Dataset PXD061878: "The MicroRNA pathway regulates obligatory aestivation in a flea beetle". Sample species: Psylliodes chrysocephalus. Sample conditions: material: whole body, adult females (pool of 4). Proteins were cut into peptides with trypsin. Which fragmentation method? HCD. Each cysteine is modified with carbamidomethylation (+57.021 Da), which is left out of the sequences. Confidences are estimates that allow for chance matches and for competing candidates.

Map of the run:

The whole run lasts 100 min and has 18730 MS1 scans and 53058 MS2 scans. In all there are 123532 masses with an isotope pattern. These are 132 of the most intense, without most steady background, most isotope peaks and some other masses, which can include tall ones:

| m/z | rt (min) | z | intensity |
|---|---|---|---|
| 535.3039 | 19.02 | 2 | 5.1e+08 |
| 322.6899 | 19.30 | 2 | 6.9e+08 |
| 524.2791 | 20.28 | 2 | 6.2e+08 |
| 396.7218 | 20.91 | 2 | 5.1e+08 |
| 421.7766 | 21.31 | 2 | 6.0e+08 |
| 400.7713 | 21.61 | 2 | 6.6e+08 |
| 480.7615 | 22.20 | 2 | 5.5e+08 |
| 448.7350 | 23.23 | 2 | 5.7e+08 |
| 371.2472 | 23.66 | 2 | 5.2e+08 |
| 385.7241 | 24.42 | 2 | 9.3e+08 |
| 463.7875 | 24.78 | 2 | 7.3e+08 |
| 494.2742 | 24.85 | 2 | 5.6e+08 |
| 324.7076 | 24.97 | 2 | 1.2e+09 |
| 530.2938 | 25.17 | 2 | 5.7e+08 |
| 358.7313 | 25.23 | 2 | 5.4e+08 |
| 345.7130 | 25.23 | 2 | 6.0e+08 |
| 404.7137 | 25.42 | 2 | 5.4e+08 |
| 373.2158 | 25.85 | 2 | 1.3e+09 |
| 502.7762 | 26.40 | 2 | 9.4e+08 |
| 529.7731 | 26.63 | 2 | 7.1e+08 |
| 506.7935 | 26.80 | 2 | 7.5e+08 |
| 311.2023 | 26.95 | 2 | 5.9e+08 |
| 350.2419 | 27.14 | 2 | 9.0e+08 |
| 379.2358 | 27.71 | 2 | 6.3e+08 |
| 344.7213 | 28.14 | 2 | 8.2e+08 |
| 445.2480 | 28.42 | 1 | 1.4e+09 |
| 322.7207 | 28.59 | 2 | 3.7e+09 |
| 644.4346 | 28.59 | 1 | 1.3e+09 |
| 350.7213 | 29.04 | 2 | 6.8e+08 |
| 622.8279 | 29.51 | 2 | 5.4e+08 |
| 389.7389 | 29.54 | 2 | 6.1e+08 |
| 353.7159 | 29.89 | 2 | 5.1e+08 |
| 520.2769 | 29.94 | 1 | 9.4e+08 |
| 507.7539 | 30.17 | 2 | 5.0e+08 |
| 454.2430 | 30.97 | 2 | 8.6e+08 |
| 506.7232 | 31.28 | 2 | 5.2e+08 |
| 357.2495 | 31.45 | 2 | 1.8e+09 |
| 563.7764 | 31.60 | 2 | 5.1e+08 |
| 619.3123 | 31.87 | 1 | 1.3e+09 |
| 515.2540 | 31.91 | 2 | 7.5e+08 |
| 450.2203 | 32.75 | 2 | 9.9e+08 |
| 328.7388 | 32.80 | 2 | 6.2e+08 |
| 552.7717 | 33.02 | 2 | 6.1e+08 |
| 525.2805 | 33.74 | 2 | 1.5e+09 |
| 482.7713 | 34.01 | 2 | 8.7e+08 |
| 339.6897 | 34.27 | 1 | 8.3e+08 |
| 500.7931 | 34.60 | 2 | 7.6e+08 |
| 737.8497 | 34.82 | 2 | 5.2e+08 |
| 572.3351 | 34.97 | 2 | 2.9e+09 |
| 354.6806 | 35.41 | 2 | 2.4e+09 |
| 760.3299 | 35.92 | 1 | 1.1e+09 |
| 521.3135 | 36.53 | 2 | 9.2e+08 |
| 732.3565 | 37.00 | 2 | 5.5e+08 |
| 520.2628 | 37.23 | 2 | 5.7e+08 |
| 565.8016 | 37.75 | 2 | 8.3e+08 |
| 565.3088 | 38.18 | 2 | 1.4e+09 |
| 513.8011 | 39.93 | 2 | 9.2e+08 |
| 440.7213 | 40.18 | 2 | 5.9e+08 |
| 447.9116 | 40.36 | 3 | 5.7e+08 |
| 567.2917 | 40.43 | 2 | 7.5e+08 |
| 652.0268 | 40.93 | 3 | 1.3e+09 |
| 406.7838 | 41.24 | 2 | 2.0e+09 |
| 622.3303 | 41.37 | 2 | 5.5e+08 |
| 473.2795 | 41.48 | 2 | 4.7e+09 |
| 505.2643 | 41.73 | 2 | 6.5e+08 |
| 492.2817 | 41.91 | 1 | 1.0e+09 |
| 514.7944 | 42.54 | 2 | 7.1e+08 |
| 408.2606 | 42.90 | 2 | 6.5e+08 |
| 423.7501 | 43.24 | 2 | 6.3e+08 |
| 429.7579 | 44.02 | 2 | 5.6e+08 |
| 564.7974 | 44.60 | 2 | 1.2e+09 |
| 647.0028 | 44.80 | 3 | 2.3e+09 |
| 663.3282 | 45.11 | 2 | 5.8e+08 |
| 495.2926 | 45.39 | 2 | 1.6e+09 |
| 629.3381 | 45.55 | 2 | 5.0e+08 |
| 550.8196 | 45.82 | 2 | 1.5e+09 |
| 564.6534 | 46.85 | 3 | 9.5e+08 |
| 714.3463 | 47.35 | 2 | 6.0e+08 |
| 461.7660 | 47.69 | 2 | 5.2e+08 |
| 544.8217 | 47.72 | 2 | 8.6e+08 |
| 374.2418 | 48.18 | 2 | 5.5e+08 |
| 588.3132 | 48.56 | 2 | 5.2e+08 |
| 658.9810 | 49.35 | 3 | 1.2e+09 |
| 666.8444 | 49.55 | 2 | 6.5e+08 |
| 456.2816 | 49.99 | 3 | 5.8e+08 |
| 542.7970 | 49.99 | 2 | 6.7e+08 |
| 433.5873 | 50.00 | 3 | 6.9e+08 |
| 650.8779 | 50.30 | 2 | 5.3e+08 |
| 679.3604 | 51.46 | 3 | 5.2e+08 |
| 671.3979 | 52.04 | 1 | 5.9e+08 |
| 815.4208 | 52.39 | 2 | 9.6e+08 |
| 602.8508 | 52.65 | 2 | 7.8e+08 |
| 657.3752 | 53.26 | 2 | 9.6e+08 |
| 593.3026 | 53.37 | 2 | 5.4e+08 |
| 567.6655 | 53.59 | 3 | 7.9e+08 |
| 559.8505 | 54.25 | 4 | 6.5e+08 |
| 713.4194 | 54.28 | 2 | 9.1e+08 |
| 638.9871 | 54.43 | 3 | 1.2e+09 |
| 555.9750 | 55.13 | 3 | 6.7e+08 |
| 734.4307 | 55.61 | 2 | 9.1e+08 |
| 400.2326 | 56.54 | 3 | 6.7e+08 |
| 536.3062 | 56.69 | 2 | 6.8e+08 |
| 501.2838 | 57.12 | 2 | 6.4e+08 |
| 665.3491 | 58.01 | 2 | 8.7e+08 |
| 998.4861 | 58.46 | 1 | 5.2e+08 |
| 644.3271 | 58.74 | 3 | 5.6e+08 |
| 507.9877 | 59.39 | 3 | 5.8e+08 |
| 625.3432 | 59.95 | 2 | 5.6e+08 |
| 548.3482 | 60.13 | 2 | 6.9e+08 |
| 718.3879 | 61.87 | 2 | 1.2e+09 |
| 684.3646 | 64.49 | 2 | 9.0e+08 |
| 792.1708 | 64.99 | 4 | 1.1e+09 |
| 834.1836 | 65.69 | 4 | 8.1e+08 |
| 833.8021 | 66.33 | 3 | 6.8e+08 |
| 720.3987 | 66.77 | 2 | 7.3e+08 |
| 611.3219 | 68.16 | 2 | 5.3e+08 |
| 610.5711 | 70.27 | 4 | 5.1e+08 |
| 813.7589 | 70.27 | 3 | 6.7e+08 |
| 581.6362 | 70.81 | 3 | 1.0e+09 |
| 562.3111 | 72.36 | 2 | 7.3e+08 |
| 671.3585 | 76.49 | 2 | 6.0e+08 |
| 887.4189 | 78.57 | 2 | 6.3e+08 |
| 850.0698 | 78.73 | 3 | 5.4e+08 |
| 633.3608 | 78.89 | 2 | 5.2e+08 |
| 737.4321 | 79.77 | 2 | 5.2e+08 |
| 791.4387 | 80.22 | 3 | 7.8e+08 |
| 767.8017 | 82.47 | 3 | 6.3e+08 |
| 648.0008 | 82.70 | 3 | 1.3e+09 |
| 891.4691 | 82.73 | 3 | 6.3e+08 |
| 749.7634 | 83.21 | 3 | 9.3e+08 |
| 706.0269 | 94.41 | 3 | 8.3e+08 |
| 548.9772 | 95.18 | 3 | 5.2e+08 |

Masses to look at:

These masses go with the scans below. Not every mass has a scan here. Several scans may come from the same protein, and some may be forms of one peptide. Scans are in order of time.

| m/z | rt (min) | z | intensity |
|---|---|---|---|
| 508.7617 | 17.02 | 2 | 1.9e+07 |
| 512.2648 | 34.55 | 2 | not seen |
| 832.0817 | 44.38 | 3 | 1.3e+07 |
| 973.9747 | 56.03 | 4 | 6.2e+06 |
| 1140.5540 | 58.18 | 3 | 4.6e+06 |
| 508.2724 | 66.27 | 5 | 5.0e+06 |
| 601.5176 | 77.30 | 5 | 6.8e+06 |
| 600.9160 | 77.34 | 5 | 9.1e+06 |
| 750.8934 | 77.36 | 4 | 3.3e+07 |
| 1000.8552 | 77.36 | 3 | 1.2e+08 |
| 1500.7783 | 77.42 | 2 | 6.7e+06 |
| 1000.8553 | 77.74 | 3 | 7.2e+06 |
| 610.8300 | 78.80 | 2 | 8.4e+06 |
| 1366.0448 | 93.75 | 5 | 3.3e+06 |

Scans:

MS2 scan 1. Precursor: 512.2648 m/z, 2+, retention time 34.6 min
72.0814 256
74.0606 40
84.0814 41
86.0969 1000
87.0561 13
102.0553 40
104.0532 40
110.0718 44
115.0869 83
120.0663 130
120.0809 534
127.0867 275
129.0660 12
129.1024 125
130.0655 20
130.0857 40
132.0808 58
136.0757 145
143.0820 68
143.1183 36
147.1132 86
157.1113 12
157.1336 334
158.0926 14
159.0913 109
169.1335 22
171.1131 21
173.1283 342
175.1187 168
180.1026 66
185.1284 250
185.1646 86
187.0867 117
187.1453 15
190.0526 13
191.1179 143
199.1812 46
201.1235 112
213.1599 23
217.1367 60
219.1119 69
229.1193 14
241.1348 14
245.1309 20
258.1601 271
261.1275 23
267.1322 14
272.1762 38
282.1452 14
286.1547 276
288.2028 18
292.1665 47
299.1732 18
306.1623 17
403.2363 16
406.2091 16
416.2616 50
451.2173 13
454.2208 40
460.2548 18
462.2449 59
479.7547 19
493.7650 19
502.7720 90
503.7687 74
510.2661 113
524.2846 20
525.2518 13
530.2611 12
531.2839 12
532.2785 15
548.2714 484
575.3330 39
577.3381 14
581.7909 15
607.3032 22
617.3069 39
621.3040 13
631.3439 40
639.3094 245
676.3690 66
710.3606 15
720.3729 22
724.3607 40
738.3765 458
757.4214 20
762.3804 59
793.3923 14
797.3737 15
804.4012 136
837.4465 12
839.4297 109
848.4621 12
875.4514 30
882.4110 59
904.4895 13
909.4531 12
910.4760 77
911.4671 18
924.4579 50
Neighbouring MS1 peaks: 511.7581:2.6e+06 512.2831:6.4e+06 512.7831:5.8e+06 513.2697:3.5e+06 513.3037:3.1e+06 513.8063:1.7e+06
First choice: VWVESTFR (confidence 0.98)
From: 28S ribosomal protein S34, mitochondrial (PSYICH_LOCUS7485, A0A9P0CLR7)
Assigned peaks: 72.0814 immonium V; 74.0606 immonium T; 102.0553 immonium E; 120.0809 immonium F; 158.0926 y1-NH3; 159.0913 immonium W; 175.1187 y1; 258.1601 a2; 286.1547 b2; 406.2091 y3-NH3; 454.2208 y7-NH3 2+; 510.2661 y4; 621.3040 y5-H2O; 639.3094 y5; 720.3729 y6-H2O; 738.3765 y6; 924.4579 y7

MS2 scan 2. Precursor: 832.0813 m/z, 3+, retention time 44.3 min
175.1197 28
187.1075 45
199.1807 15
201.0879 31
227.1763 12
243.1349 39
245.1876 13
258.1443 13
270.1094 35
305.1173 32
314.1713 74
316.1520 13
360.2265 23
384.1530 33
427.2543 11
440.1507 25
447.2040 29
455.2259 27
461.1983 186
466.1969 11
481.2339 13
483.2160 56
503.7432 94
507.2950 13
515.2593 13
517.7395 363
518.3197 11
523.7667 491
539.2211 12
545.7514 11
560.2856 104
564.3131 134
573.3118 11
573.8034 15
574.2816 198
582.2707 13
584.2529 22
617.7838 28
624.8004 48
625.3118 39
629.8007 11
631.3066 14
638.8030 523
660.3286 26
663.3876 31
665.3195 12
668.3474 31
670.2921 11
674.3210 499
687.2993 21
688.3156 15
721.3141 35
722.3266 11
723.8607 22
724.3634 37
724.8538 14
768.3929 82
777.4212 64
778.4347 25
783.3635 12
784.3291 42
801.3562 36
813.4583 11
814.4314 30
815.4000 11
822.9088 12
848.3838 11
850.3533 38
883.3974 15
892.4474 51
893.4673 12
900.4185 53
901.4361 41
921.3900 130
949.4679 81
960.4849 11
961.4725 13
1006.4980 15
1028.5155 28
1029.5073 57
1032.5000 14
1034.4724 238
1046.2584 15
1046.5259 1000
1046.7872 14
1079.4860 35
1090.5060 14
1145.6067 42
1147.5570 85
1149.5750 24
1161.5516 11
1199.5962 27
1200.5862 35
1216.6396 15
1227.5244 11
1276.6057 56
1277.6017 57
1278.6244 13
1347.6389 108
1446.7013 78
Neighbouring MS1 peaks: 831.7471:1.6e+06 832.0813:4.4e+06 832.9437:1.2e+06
First choice: SVEMHHEALIEAVPGDNVGFNVK as its M+2 isotope (confidence 0.99)
From: Elongation factor 1-alpha (PSYICH_LOCUS4170, A0A9P0CKU5)
Assigned peaks: 187.1075 b2; 199.1807 internal LI-CO; 201.0879 internal EA; 227.1763 internal LI; 243.1349 internal IE; 270.1094 internal PGD; 314.1713 internal EAL; 316.1520 b3; 360.2265 y3; 384.1530 internal PGDN; 427.2543 internal EALI; 461.1983 b8 2+; 507.2950 y4; 515.2593 y10-NH3 2+; 517.7395 b9 2+; 523.7667 y10 2+; 564.3131 y5; 573.3118 y11 2+; 574.2816 b10 2+; 584.2529 b5; 629.8007 b11-H2O 2+; 638.8030 b11 2+; 663.3876 y6; 665.3195 b12-H2O 2+; 674.3210 b12 2+; 721.3141 b6; 723.8607 b13 2+; 724.3634 b13 2+ isotope; 777.4212 y7; 850.3533 b7; 892.4474 y8; 921.3900 b8; 949.4679 y9; 1028.5155 y10-H2O; 1029.5073 y10-NH3; 1034.4724 b9; 1046.5259 y10; 1145.6067 y11; 1147.5570 b10; 1199.5962 y12-NH3; 1216.6396 y12; 1276.6057 b11; 1277.6017 b11 isotope; 1347.6389 b12; 1446.7013 b13

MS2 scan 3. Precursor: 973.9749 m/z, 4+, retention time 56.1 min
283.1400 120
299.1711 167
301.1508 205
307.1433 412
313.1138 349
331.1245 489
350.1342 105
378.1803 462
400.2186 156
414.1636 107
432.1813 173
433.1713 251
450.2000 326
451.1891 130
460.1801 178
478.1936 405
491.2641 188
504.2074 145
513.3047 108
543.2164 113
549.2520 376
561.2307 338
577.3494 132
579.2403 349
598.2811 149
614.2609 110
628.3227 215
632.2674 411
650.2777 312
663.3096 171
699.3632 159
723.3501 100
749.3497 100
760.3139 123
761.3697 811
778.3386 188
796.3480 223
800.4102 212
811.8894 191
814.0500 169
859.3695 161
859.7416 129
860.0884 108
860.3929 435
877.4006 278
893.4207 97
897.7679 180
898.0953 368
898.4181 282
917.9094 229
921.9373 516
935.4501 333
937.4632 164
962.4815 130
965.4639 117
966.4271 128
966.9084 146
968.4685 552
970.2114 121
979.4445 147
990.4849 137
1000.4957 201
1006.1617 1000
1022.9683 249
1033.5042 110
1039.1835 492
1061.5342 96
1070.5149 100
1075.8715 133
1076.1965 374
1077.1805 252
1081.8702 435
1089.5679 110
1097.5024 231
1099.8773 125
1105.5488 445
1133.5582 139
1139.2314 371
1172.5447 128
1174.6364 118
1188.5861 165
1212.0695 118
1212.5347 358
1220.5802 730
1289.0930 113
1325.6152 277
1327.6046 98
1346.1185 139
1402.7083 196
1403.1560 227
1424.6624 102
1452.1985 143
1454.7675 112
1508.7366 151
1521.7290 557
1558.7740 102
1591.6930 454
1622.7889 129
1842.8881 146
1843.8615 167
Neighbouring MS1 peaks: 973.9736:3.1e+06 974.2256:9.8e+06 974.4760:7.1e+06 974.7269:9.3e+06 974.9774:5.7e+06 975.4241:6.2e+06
First choice: GASDFTAQVIVLNHPGQISN(deam)GYTPVLDCHTAHIACK (confidence 0.98)
From: Elongation factor 1-alpha (PSYICH_LOCUS4170, A0A9P0CKU5)
Assigned peaks: 283.1400 internal PGQ; 299.1711 internal AQV; 301.1508 internal TAQ; 307.1433 y2; 313.1138 b4-H2O; 331.1245 b4; 350.1342 internal SDF; 378.1803 y3; 400.2186 internal TAQV; 450.2000 a5; 460.1801 b5-H2O; 478.1936 b5; 491.2641 y4; 549.2520 y9 2+; 561.2307 b6-H2O; 579.2403 b6; 598.2811 internal PGQISN(deam); 628.3227 y5; 632.2674 b7-H2O; 650.2777 b7; 663.3096 y11 2+; 699.3632 y6; 760.3139 b8-H2O; 761.3697 y13 2+; 778.3386 b8; 800.4102 y7; 811.8894 y14 2+; 814.0500 y22 3+; 859.7416 y23 3+; 860.3929 b9-NH3; 877.4006 b9; 893.4207 y15 2+; 897.7679 y24 3+; 898.0953 y24 3+ isotope; 921.9373 y16 2+; 935.4501 y25 3+; 937.4632 y8; 968.4685 y26 3+; 979.4445 y17 2+; 990.4849 b10; 1006.1617 y27 3+; 1022.9683 y18 2+; 1039.1835 y28 3+; 1070.5149 y19-H2O 2+; 1081.8702 y29 3+; 1089.5679 b11; 1097.5024 y9; 1105.5488 y30 3+; 1139.2314 y31 3+; 1212.0695 y22-NH3 2+; 1212.5347 y10; 1220.5802 y22 2+; 1289.0930 y23 2+; 1325.6152 y11; 1346.1185 y24 2+; 1424.6624 y12; 1452.1985 y26 2+; 1508.7366 y27 2+; 1521.7290 y13; 1622.7889 y14; 1842.8881 y16

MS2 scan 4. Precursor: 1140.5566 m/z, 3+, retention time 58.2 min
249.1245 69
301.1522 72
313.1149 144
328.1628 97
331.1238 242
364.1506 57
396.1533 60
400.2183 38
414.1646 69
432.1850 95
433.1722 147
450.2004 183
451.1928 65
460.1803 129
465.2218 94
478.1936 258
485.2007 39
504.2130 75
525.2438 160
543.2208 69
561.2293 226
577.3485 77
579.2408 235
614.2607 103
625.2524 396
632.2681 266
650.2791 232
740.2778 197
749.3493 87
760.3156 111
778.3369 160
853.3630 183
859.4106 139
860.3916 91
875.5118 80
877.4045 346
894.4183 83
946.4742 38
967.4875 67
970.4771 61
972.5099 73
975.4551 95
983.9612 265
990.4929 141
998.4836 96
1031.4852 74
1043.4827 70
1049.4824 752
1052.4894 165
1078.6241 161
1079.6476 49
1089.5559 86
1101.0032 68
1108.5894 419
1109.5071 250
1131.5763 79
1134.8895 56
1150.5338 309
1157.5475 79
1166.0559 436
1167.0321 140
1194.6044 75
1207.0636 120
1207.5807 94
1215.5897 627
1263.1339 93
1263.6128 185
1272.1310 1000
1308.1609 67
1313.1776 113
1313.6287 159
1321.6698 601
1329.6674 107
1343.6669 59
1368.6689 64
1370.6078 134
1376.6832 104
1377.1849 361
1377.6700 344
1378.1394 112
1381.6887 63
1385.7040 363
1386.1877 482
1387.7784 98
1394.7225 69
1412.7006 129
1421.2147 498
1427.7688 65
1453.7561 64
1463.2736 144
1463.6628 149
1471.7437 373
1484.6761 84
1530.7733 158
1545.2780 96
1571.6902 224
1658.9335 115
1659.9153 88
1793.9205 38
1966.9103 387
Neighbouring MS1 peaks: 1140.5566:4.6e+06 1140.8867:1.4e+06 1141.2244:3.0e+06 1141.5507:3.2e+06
Compared with scan 3, the neutral mass is about 473.22 Da lighter. The peaks in common include that scan's b4, b5, b6, b7, b8, b9, b10 and b11. Moved by the same mass, divided by the ion's charge: that scan's y22 2+ to 983.9612 (y18 2+ here), y23 2+ to 1052.4894 (y19 2+ here), y24 2+ to 1109.5071 (y20 2+ here), y26 2+ to 1215.5897 (y22 2+ here), y27 2+ to 1272.1310 (y23 2+ here).
First choice: GASDFTAQVIVLNHPGQISNGYTPVLDCHTAH (confidence 0.99)
From: Elongation factor 1-alpha (PSYICH_LOCUS4170, A0A9P0CKU5)
Assigned peaks: 249.1245 internal FT; 301.1522 internal TAQ; 313.1149 b4-H2O; 328.1628 y3; 331.1238 b4; 364.1506 internal DFT; 400.2183 internal TAQV; 450.2004 a5; 460.1803 b5-H2O; 465.2218 y4; 478.1936 b5; 525.2438 y9 2+; 561.2293 b6-H2O; 579.2408 b6; 625.2524 y5; 632.2681 b7-H2O; 650.2791 b7; 740.2778 y6; 760.3156 b8-H2O; 778.3369 b8; 853.3630 y7; 859.4106 b9-H2O; 860.3916 b9-NH3; 877.4045 b9; 975.4551 y18-NH3 2+; 983.9612 y18 2+; 990.4929 b10; 1031.4852 y9-H2O; 1043.4827 y19-H2O 2+; 1049.4824 y9; 1052.4894 y19 2+; 1089.5559 b11; 1101.0032 y20-NH3 2+; 1109.5071 y20 2+; 1134.8895 prec-NH3 3+; 1150.5338 y10; 1157.5475 y21-NH3 2+; 1166.0559 y21 2+; 1207.0636 y22-NH3 2+; 1215.5897 y22 2+; 1263.1339 y23-H2O 2+; 1263.6128 y23-NH3 2+; 1272.1310 y23 2+; 1321.6698 y24 2+; 1370.6078 y12; 1376.6832 y25-H2O 2+; 1377.1849 y25-NH3 2+; 1385.7040 y25 2+; 1412.7006 y26-NH3 2+; 1421.2147 y26 2+; 1453.7561 b14; 1471.7437 y27 2+; 1484.6761 y13; 1545.2780 y28 2+; 1571.6902 y14; 1966.9103 y18

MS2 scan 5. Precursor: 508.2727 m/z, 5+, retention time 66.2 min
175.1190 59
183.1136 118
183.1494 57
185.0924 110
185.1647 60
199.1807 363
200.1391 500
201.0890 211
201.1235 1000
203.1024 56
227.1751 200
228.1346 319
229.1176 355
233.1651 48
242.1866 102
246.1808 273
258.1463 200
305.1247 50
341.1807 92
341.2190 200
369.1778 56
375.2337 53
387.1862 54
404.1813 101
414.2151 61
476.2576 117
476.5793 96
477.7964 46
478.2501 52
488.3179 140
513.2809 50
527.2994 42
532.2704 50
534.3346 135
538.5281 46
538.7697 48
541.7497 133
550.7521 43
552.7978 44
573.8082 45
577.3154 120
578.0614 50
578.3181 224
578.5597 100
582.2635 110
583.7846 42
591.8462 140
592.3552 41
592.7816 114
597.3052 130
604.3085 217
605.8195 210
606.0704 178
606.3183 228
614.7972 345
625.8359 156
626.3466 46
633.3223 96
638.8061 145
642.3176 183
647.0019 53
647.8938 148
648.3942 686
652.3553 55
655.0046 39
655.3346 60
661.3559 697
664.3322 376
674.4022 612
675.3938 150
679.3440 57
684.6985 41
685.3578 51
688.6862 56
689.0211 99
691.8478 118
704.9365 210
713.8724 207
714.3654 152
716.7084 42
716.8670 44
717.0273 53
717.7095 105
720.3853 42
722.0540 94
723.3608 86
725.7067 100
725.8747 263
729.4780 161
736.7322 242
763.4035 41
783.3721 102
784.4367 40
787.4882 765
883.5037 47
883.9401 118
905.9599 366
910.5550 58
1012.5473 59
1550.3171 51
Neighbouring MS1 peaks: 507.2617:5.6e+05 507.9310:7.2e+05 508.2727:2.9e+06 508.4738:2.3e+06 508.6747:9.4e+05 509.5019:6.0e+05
First choice: VETGVLKPGMVVVFAPANITTEVK with a calcium ion in place of two protons (+37.947 Da); the site is not settled (confidence 0.40); or another sequence or form (confidence 0.60)
From: Elongation factor 1-alpha (PSYICH_LOCUS4170, A0A9P0CKU5), if the peptide is right
Assigned peaks: 201.1235 a2; 229.1176 b2; 246.1808 y2; 258.1463 internal TGV; 369.1778 b4-H2O; 387.1862 b4; 414.2151 internal KPGM; 614.7972 y11 2+; 647.0019 y18 3+; 664.3322 y12 2+; 684.6985 y19 3+; 713.8724 y13 2+; 736.7322 y21 3+; 763.4035 y14 2+; 905.9599 y17 2+; 1012.5473 b10

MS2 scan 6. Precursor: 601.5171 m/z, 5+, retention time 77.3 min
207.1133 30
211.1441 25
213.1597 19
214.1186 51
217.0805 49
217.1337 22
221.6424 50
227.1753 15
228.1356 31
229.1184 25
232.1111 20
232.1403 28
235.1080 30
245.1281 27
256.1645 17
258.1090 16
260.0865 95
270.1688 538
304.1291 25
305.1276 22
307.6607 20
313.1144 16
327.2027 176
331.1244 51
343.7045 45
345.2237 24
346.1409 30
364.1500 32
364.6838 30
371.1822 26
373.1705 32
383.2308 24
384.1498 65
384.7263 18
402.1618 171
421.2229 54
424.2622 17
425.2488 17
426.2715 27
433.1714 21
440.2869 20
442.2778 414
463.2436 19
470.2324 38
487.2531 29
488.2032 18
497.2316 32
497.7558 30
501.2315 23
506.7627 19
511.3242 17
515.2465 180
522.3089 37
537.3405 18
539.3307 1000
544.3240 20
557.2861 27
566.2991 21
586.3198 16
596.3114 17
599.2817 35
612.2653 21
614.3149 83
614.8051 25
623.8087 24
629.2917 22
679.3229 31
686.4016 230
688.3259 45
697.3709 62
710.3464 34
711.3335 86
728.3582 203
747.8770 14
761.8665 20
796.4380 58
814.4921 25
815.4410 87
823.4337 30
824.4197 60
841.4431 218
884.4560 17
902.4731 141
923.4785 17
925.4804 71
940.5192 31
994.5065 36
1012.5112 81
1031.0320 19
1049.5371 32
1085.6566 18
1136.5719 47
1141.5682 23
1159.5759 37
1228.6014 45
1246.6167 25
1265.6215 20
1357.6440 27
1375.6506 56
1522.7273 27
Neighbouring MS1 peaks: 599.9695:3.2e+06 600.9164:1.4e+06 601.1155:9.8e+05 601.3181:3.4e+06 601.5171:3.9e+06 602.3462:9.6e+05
First choice: SGDAAIVNLVPTKPLCVESFSEFPPLGR as its M+3 isotope (confidence 0.99)
From: Elongation factor 1-alpha (PSYICH_LOCUS4170, A0A9P0CKU5)
Assigned peaks: 207.1133 internal SF-CO; 211.1441 internal PL; 213.1597 internal IV; 214.1186 internal VN; 217.0805 internal ES; 217.1337 internal FP-CO; 221.6424 y4 2+; 228.1356 internal NL; 229.1184 internal VE; 232.1403 y2; 235.1080 internal SF; 245.1281 internal FP; 256.1645 internal AAI; 258.1090 internal DAA; 260.0865 b3; 270.1688 y5 2+; 313.1144 b4-H2O; 327.2027 internal IVN; 331.1244 b4; 343.7045 y6 2+; 345.2237 y3; 346.1409 internal ESF-H2O; 364.1500 internal ESF; 384.1498 b5-H2O; 402.1618 b5; 425.2488 y4-NH3; 426.2715 internal VNLV; 440.2869 internal IVNL; 442.2778 y4; 487.2531 a6; 497.2316 b6-H2O; 515.2465 b6; 522.3089 y5-NH3; 537.3405 internal PTKPL; 539.3307 y5; 586.3198 a7; 599.2817 internal PLCVE; 614.3149 b7; 686.4016 y6; 697.3709 internal PTKPLC; 710.3464 b8-H2O; 711.3335 b8-NH3; 728.3582 b8; 815.4410 y7; 823.4337 b9-H2O; 824.4197 b9-NH3; 841.4431 b9; 884.4560 y8-H2O; 902.4731 y8; 923.4785 b10-NH3; 940.5192 b10; 1031.0320 y18 2+; 1049.5371 y9; 1136.5719 y10; 1265.6215 y11

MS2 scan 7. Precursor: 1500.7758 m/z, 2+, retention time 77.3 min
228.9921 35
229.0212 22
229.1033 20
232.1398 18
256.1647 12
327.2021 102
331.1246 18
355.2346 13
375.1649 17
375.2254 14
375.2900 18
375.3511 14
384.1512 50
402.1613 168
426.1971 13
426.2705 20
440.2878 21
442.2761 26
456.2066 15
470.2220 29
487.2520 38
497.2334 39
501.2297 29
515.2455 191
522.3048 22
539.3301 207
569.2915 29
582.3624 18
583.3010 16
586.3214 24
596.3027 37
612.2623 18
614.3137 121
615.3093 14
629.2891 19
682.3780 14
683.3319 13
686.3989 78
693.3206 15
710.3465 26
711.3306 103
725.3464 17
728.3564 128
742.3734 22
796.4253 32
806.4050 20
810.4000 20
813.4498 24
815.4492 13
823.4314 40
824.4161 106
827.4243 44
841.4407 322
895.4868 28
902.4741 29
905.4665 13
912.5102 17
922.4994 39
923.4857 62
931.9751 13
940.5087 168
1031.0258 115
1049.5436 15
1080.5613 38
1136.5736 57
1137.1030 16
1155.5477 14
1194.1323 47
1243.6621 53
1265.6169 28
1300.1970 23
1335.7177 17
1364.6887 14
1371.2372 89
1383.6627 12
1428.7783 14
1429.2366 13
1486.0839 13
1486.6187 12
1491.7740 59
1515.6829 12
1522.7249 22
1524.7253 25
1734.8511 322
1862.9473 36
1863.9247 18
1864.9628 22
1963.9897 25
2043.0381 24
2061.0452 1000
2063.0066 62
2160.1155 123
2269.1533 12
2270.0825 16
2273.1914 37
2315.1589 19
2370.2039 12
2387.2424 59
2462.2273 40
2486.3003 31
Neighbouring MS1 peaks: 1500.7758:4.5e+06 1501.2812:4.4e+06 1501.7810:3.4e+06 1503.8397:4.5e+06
First choice: SGDAAIVNLVPTKPLCVESFSEFPPLGR (confidence 0.99)
From: Elongation factor 1-alpha (PSYICH_LOCUS4170, A0A9P0CKU5)
Assigned peaks: 232.1398 y2; 256.1647 internal AAI; 327.2021 internal IVN; 331.1246 b4; 355.2346 internal AAIV; 384.1512 b5-H2O; 402.1613 b5; 426.2705 internal VNLV; 440.2878 internal IVNL; 442.2761 y4; 487.2520 a6; 497.2334 b6-H2O; 515.2455 b6; 522.3048 y5-NH3; 539.3301 y5; 586.3214 a7; 596.3027 b7-H2O; 614.3137 b7; 682.3780 b14 2+; 686.3989 y6; 710.3465 b8-H2O; 711.3306 b8-NH3; 728.3564 b8; 810.4000 y14-H2O 2+; 813.4498 a9; 823.4314 b9-H2O; 824.4161 b9-NH3; 841.4407 b9; 902.4741 y8; 912.5102 a10; 922.4994 b10-H2O; 923.4857 b10-NH3; 931.9751 y16 2+; 940.5087 b10; 1031.0258 y18 2+; 1049.5436 y9; 1080.5613 y19 2+; 1136.5736 y10; 1137.1030 y20 2+; 1194.1323 y21 2+; 1243.6621 y22 2+; 1265.6169 y11; 1300.1970 y23 2+; 1335.7177 y24 2+; 1364.6887 y12; 1371.2372 y25 2+; 1491.7740 prec-H2O 2+; 1524.7253 y13; 1734.8511 y15; 1862.9473 y16; 1963.9897 y17; 2043.0381 y18-H2O; 2061.0452 y18; 2160.1155 y19; 2273.1914 y20; 2315.1589 b22; 2370.2039 y21-NH3; 2387.2424 y21; 2462.2273 b23; 2486.3003 y22

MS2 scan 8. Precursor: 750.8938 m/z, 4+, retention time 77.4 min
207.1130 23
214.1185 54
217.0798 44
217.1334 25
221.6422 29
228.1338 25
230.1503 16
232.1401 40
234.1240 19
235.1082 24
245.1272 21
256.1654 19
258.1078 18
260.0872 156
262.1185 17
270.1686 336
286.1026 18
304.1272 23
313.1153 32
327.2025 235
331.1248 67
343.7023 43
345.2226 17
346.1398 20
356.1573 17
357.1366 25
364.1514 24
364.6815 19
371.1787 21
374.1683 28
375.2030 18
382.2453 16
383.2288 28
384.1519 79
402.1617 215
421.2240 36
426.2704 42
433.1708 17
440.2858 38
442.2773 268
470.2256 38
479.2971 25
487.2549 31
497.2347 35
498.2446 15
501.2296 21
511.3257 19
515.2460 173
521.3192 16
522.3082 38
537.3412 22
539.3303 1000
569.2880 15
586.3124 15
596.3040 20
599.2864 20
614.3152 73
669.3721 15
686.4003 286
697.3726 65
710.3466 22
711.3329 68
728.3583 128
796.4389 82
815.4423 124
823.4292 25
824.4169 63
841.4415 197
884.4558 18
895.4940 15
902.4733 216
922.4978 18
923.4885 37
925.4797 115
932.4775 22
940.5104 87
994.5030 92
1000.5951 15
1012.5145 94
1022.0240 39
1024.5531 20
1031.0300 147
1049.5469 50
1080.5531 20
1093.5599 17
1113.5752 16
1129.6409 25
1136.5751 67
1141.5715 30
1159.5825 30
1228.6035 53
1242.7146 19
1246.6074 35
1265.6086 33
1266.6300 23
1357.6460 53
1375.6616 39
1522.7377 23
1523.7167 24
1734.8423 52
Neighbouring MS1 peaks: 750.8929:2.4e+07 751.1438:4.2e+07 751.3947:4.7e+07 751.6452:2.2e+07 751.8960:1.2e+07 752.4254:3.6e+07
The same neutral mass as scan 7, at another charge and at about the same time. Shared peaks include that scan's y6, y8, y9, y10, y11, y15, y18 2+ and y19 2+.
First choice: SGDAAIVNLVPTKPLCVESFSEFPPLGR (confidence 0.99)
From: Elongation factor 1-alpha (PSYICH_LOCUS4170, A0A9P0CKU5)
Assigned peaks: 207.1130 internal SF-CO; 214.1185 internal VN; 217.0798 internal ES; 217.1334 internal FP-CO; 221.6422 y4 2+; 228.1338 internal NL; 230.1503 internal TK; 232.1401 y2; 235.1082 internal SF; 245.1272 internal FP; 256.1654 internal AAI; 258.1078 internal DAA; 260.0872 b3; 270.1686 y5 2+; 313.1153 b4-H2O; 327.2025 internal IVN; 331.1248 b4; 343.7023 y6 2+; 345.2226 y3; 346.1398 internal ESF-H2O; 364.1514 internal ESF; 374.1683 a5; 384.1519 b5-H2O; 402.1617 b5; 426.2704 internal VNLV; 440.2858 internal IVNL; 442.2773 y4; 487.2549 a6; 497.2347 b6-H2O; 515.2460 b6; 522.3082 y5-NH3; 537.3412 internal PTKPL; 539.3303 y5; 596.3040 b7-H2O; 599.2864 internal PLCVE; 614.3152 b7; 669.3721 y6-NH3; 686.4003 y6; 697.3726 internal PTKPLC; 710.3466 b8-H2O; 711.3329 b8-NH3; 728.3583 b8; 815.4423 y7; 823.4292 b9-H2O; 824.4169 b9-NH3; 841.4415 b9; 884.4558 y8-H2O; 902.4733 y8; 922.4978 b10-H2O; 923.4885 b10-NH3; 940.5104 b10; 1022.0240 y18-H2O 2+; 1031.0300 y18 2+; 1049.5469 y9; 1080.5531 y19 2+; 1093.5599 b21 2+; 1136.5751 y10; 1265.6086 y11; 1734.8423 y15

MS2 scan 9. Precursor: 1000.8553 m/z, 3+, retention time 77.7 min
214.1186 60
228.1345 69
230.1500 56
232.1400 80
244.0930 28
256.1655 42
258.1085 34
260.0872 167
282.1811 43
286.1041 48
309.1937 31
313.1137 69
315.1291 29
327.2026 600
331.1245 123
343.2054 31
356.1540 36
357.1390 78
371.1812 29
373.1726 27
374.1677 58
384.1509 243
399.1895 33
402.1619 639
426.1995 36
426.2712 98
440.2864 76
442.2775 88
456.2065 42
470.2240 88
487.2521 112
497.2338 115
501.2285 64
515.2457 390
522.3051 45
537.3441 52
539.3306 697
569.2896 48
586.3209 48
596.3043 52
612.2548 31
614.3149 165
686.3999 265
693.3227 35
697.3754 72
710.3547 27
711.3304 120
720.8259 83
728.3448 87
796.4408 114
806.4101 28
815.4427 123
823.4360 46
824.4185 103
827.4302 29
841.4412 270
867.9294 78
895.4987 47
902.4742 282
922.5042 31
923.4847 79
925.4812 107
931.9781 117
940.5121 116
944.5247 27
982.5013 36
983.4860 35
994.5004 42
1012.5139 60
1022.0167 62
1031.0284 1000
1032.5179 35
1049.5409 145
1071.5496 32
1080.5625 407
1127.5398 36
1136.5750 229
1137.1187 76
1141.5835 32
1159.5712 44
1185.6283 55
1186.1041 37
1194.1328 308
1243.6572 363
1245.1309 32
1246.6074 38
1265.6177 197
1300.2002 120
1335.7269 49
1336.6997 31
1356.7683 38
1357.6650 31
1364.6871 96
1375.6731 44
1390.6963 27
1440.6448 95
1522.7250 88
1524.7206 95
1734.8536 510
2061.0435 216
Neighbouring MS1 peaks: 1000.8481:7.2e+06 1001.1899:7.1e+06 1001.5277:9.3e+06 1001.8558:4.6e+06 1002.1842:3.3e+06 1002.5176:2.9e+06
Same neutral mass as scan 8, in a different charge state and at about the same time. Recurring here: scan 8's y7, y8, y9, y10, y11, y15, y18 2+ and y19 2+.
First choice: SGDAAIVNLVPTKPLCVESFSEFPPLGR (confidence 0.99)
From: Elongation factor 1-alpha (PSYICH_LOCUS4170, A0A9P0CKU5)
Assigned peaks: 214.1186 internal VN; 228.1345 internal NL; 230.1500 internal TK; 232.1400 y2; 244.0930 internal GDA; 256.1655 internal AAI; 258.1085 internal DAA; 260.0872 b3; 313.1137 b4-H2O; 315.1291 internal GDAA; 327.2026 internal IVN; 331.1245 b4; 374.1677 a5; 384.1509 b5-H2O; 402.1619 b5; 426.2712 internal VNLV; 440.2864 internal IVNL; 442.2775 y4; 487.2521 a6; 497.2338 b6-H2O; 515.2457 b6; 522.3051 y5-NH3; 537.3441 internal PTKPL; 539.3306 y5; 586.3209 a7; 596.3043 b7-H2O; 614.3149 b7; 686.3999 y6; 697.3754 internal PTKPLC; 711.3304 b8-NH3; 815.4427 y7; 823.4360 b9-H2O; 824.4185 b9-NH3; 841.4412 b9; 867.9294 y15 2+; 902.4742 y8; 922.5042 b10-H2O; 923.4847 b10-NH3; 931.9781 y16 2+; 940.5121 b10; 982.5013 y17 2+; 1022.0167 y18-H2O 2+; 1031.0284 y18 2+; 1032.5179 y9-NH3; 1049.5409 y9; 1071.5496 y19-H2O 2+; 1080.5625 y19 2+; 1136.5750 y10; 1194.1328 y21 2+; 1243.6572 y22 2+; 1265.6177 y11; 1300.2002 y23 2+; 1335.7269 y24 2+; 1364.6871 y12; 1524.7206 y13; 1734.8536 y15; 2061.0435 y18

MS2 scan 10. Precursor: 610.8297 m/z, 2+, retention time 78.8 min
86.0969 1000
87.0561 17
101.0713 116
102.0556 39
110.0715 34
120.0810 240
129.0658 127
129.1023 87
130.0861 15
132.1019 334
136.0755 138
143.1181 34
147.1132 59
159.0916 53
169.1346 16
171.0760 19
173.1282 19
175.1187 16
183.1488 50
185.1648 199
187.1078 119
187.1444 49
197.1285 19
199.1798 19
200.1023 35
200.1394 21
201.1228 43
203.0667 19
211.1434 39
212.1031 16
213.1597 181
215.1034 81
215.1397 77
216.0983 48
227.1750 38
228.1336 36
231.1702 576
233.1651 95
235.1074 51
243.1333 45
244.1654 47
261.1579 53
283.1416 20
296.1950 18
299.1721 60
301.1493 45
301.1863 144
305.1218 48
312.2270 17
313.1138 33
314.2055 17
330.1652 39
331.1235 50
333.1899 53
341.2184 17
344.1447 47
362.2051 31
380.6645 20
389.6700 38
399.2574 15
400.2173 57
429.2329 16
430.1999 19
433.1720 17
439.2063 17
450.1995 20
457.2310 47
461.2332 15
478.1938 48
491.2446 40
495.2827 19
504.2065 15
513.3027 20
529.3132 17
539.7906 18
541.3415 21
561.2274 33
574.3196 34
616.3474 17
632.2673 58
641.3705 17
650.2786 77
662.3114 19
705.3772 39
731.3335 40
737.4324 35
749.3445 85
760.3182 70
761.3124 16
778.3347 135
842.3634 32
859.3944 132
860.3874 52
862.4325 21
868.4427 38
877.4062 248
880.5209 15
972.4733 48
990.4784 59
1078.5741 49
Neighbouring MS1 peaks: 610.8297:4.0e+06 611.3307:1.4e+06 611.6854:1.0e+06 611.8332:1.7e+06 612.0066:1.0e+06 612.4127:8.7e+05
Against scan 4, the neutral mass is about 2199.00 Da lighter. Shared peaks include scan 4's b4, b5, b7, b8 and b9.
First choice: GASDFTAQVIVL (confidence 0.99)
From: Elongation factor 1-alpha (PSYICH_LOCUS4170, A0A9P0CKU5)
Assigned peaks: 86.0969 immonium L/I; 101.0713 a2; 120.0810 immonium F; 129.0658 b2; 132.1019 y1; 200.1023 internal AQ; 200.1394 internal QV-CO; 203.0667 internal SD; 213.1597 y2-H2O; 216.0983 b3; 228.1336 internal QV; 231.1702 y2; 283.1416 internal TAQ-H2O; 299.1721 internal AQV; 301.1493 internal TAQ; 312.2270 internal VIV; 313.1138 b4-H2O; 331.1235 b4; 341.2184 internal QVI; 400.2173 internal TAQV; 450.1995 a5; 478.1938 b5; 561.2274 b6-H2O; 632.2673 b7-H2O; 650.2786 b7; 761.3124 b8-NH3; 778.3347 b8; 859.3944 b9-H2O; 877.4062 b9; 972.4733 b10-H2O

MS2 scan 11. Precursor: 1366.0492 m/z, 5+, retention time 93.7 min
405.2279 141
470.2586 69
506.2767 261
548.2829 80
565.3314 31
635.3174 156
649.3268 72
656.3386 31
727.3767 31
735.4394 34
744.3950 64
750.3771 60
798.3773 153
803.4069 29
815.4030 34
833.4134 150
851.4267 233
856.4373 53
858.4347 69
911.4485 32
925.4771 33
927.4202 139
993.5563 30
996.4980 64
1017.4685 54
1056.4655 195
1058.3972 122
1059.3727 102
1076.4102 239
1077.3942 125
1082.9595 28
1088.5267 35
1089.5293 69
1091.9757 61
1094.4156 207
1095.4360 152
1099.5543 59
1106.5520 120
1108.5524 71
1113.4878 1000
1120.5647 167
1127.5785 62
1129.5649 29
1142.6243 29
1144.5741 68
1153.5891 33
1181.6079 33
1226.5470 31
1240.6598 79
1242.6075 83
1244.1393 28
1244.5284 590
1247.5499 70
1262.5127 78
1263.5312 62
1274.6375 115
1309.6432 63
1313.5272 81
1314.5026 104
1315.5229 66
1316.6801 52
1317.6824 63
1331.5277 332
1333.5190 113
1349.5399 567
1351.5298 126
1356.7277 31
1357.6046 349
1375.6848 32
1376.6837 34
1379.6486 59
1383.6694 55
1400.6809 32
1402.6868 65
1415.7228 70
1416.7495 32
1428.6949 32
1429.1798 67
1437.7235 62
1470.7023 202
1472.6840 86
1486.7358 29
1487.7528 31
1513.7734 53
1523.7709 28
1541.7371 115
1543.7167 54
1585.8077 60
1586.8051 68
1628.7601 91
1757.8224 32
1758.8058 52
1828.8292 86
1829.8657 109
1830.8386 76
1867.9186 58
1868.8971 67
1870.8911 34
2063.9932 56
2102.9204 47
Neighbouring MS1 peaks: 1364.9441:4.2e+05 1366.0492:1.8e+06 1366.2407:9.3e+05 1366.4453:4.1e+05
First choice: no confident match

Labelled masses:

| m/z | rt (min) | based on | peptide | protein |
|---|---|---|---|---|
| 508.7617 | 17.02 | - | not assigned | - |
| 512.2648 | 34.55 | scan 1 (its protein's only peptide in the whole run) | VWVESTFR | 28S ribosomal protein S34, mitochondrial (A0A9P0CLR7) (rests on one peptide) |
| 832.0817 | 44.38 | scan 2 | SVEMHHEALIEAVPGDNVGFNVK as its M+2 isotope | Elongation factor 1-alpha (A0A9P0CKU5) |
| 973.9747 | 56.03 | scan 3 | GASDFTAQVIVLNHPGQISN(deam)GYTPVLDCHTAHIACK | Elongation factor 1-alpha (A0A9P0CKU5) |
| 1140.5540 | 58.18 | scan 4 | GASDFTAQVIVLNHPGQISNGYTPVLDCHTAH | Elongation factor 1-alpha (A0A9P0CKU5) |
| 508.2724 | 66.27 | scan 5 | VETGVLKPGMVVVFAPANITTEVK and a calcium ion in place of two protons (+37.947 Da), position not fixed by the fragments (only a guess) | Elongation factor 1-alpha (A0A9P0CKU5), if the peptide is right |
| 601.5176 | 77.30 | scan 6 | SGDAAIVNLVPTKPLCVESFSEFPPLGR as its M+3 isotope | Elongation factor 1-alpha (A0A9P0CKU5) |
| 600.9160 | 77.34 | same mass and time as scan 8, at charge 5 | SGDAAIVNLVPTKPLCVESFSEFPPLGR | Elongation factor 1-alpha (A0A9P0CKU5) |
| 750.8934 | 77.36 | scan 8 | SGDAAIVNLVPTKPLCVESFSEFPPLGR | Elongation factor 1-alpha (A0A9P0CKU5) |
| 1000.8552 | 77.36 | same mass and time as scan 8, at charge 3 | SGDAAIVNLVPTKPLCVESFSEFPPLGR | Elongation factor 1-alpha (A0A9P0CKU5) |
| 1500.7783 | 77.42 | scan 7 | SGDAAIVNLVPTKPLCVESFSEFPPLGR | Elongation factor 1-alpha (A0A9P0CKU5) |
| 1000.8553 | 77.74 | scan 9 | SGDAAIVNLVPTKPLCVESFSEFPPLGR | Elongation factor 1-alpha (A0A9P0CKU5) |
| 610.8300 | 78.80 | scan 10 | GASDFTAQVIVL | Elongation factor 1-alpha (A0A9P0CKU5) |
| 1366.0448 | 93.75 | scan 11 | not assigned | - |

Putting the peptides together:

- Scans 2, 3, 4, 6, 7, 8, 9 and 10: 5 peptides of Elongation factor 1-alpha (PSYICH_LOCUS4170, A0A9P0CKU5). These scans cover residues 291-313, 336-371 and 396-423 of its 462 residues. Scan 5 may belong here too.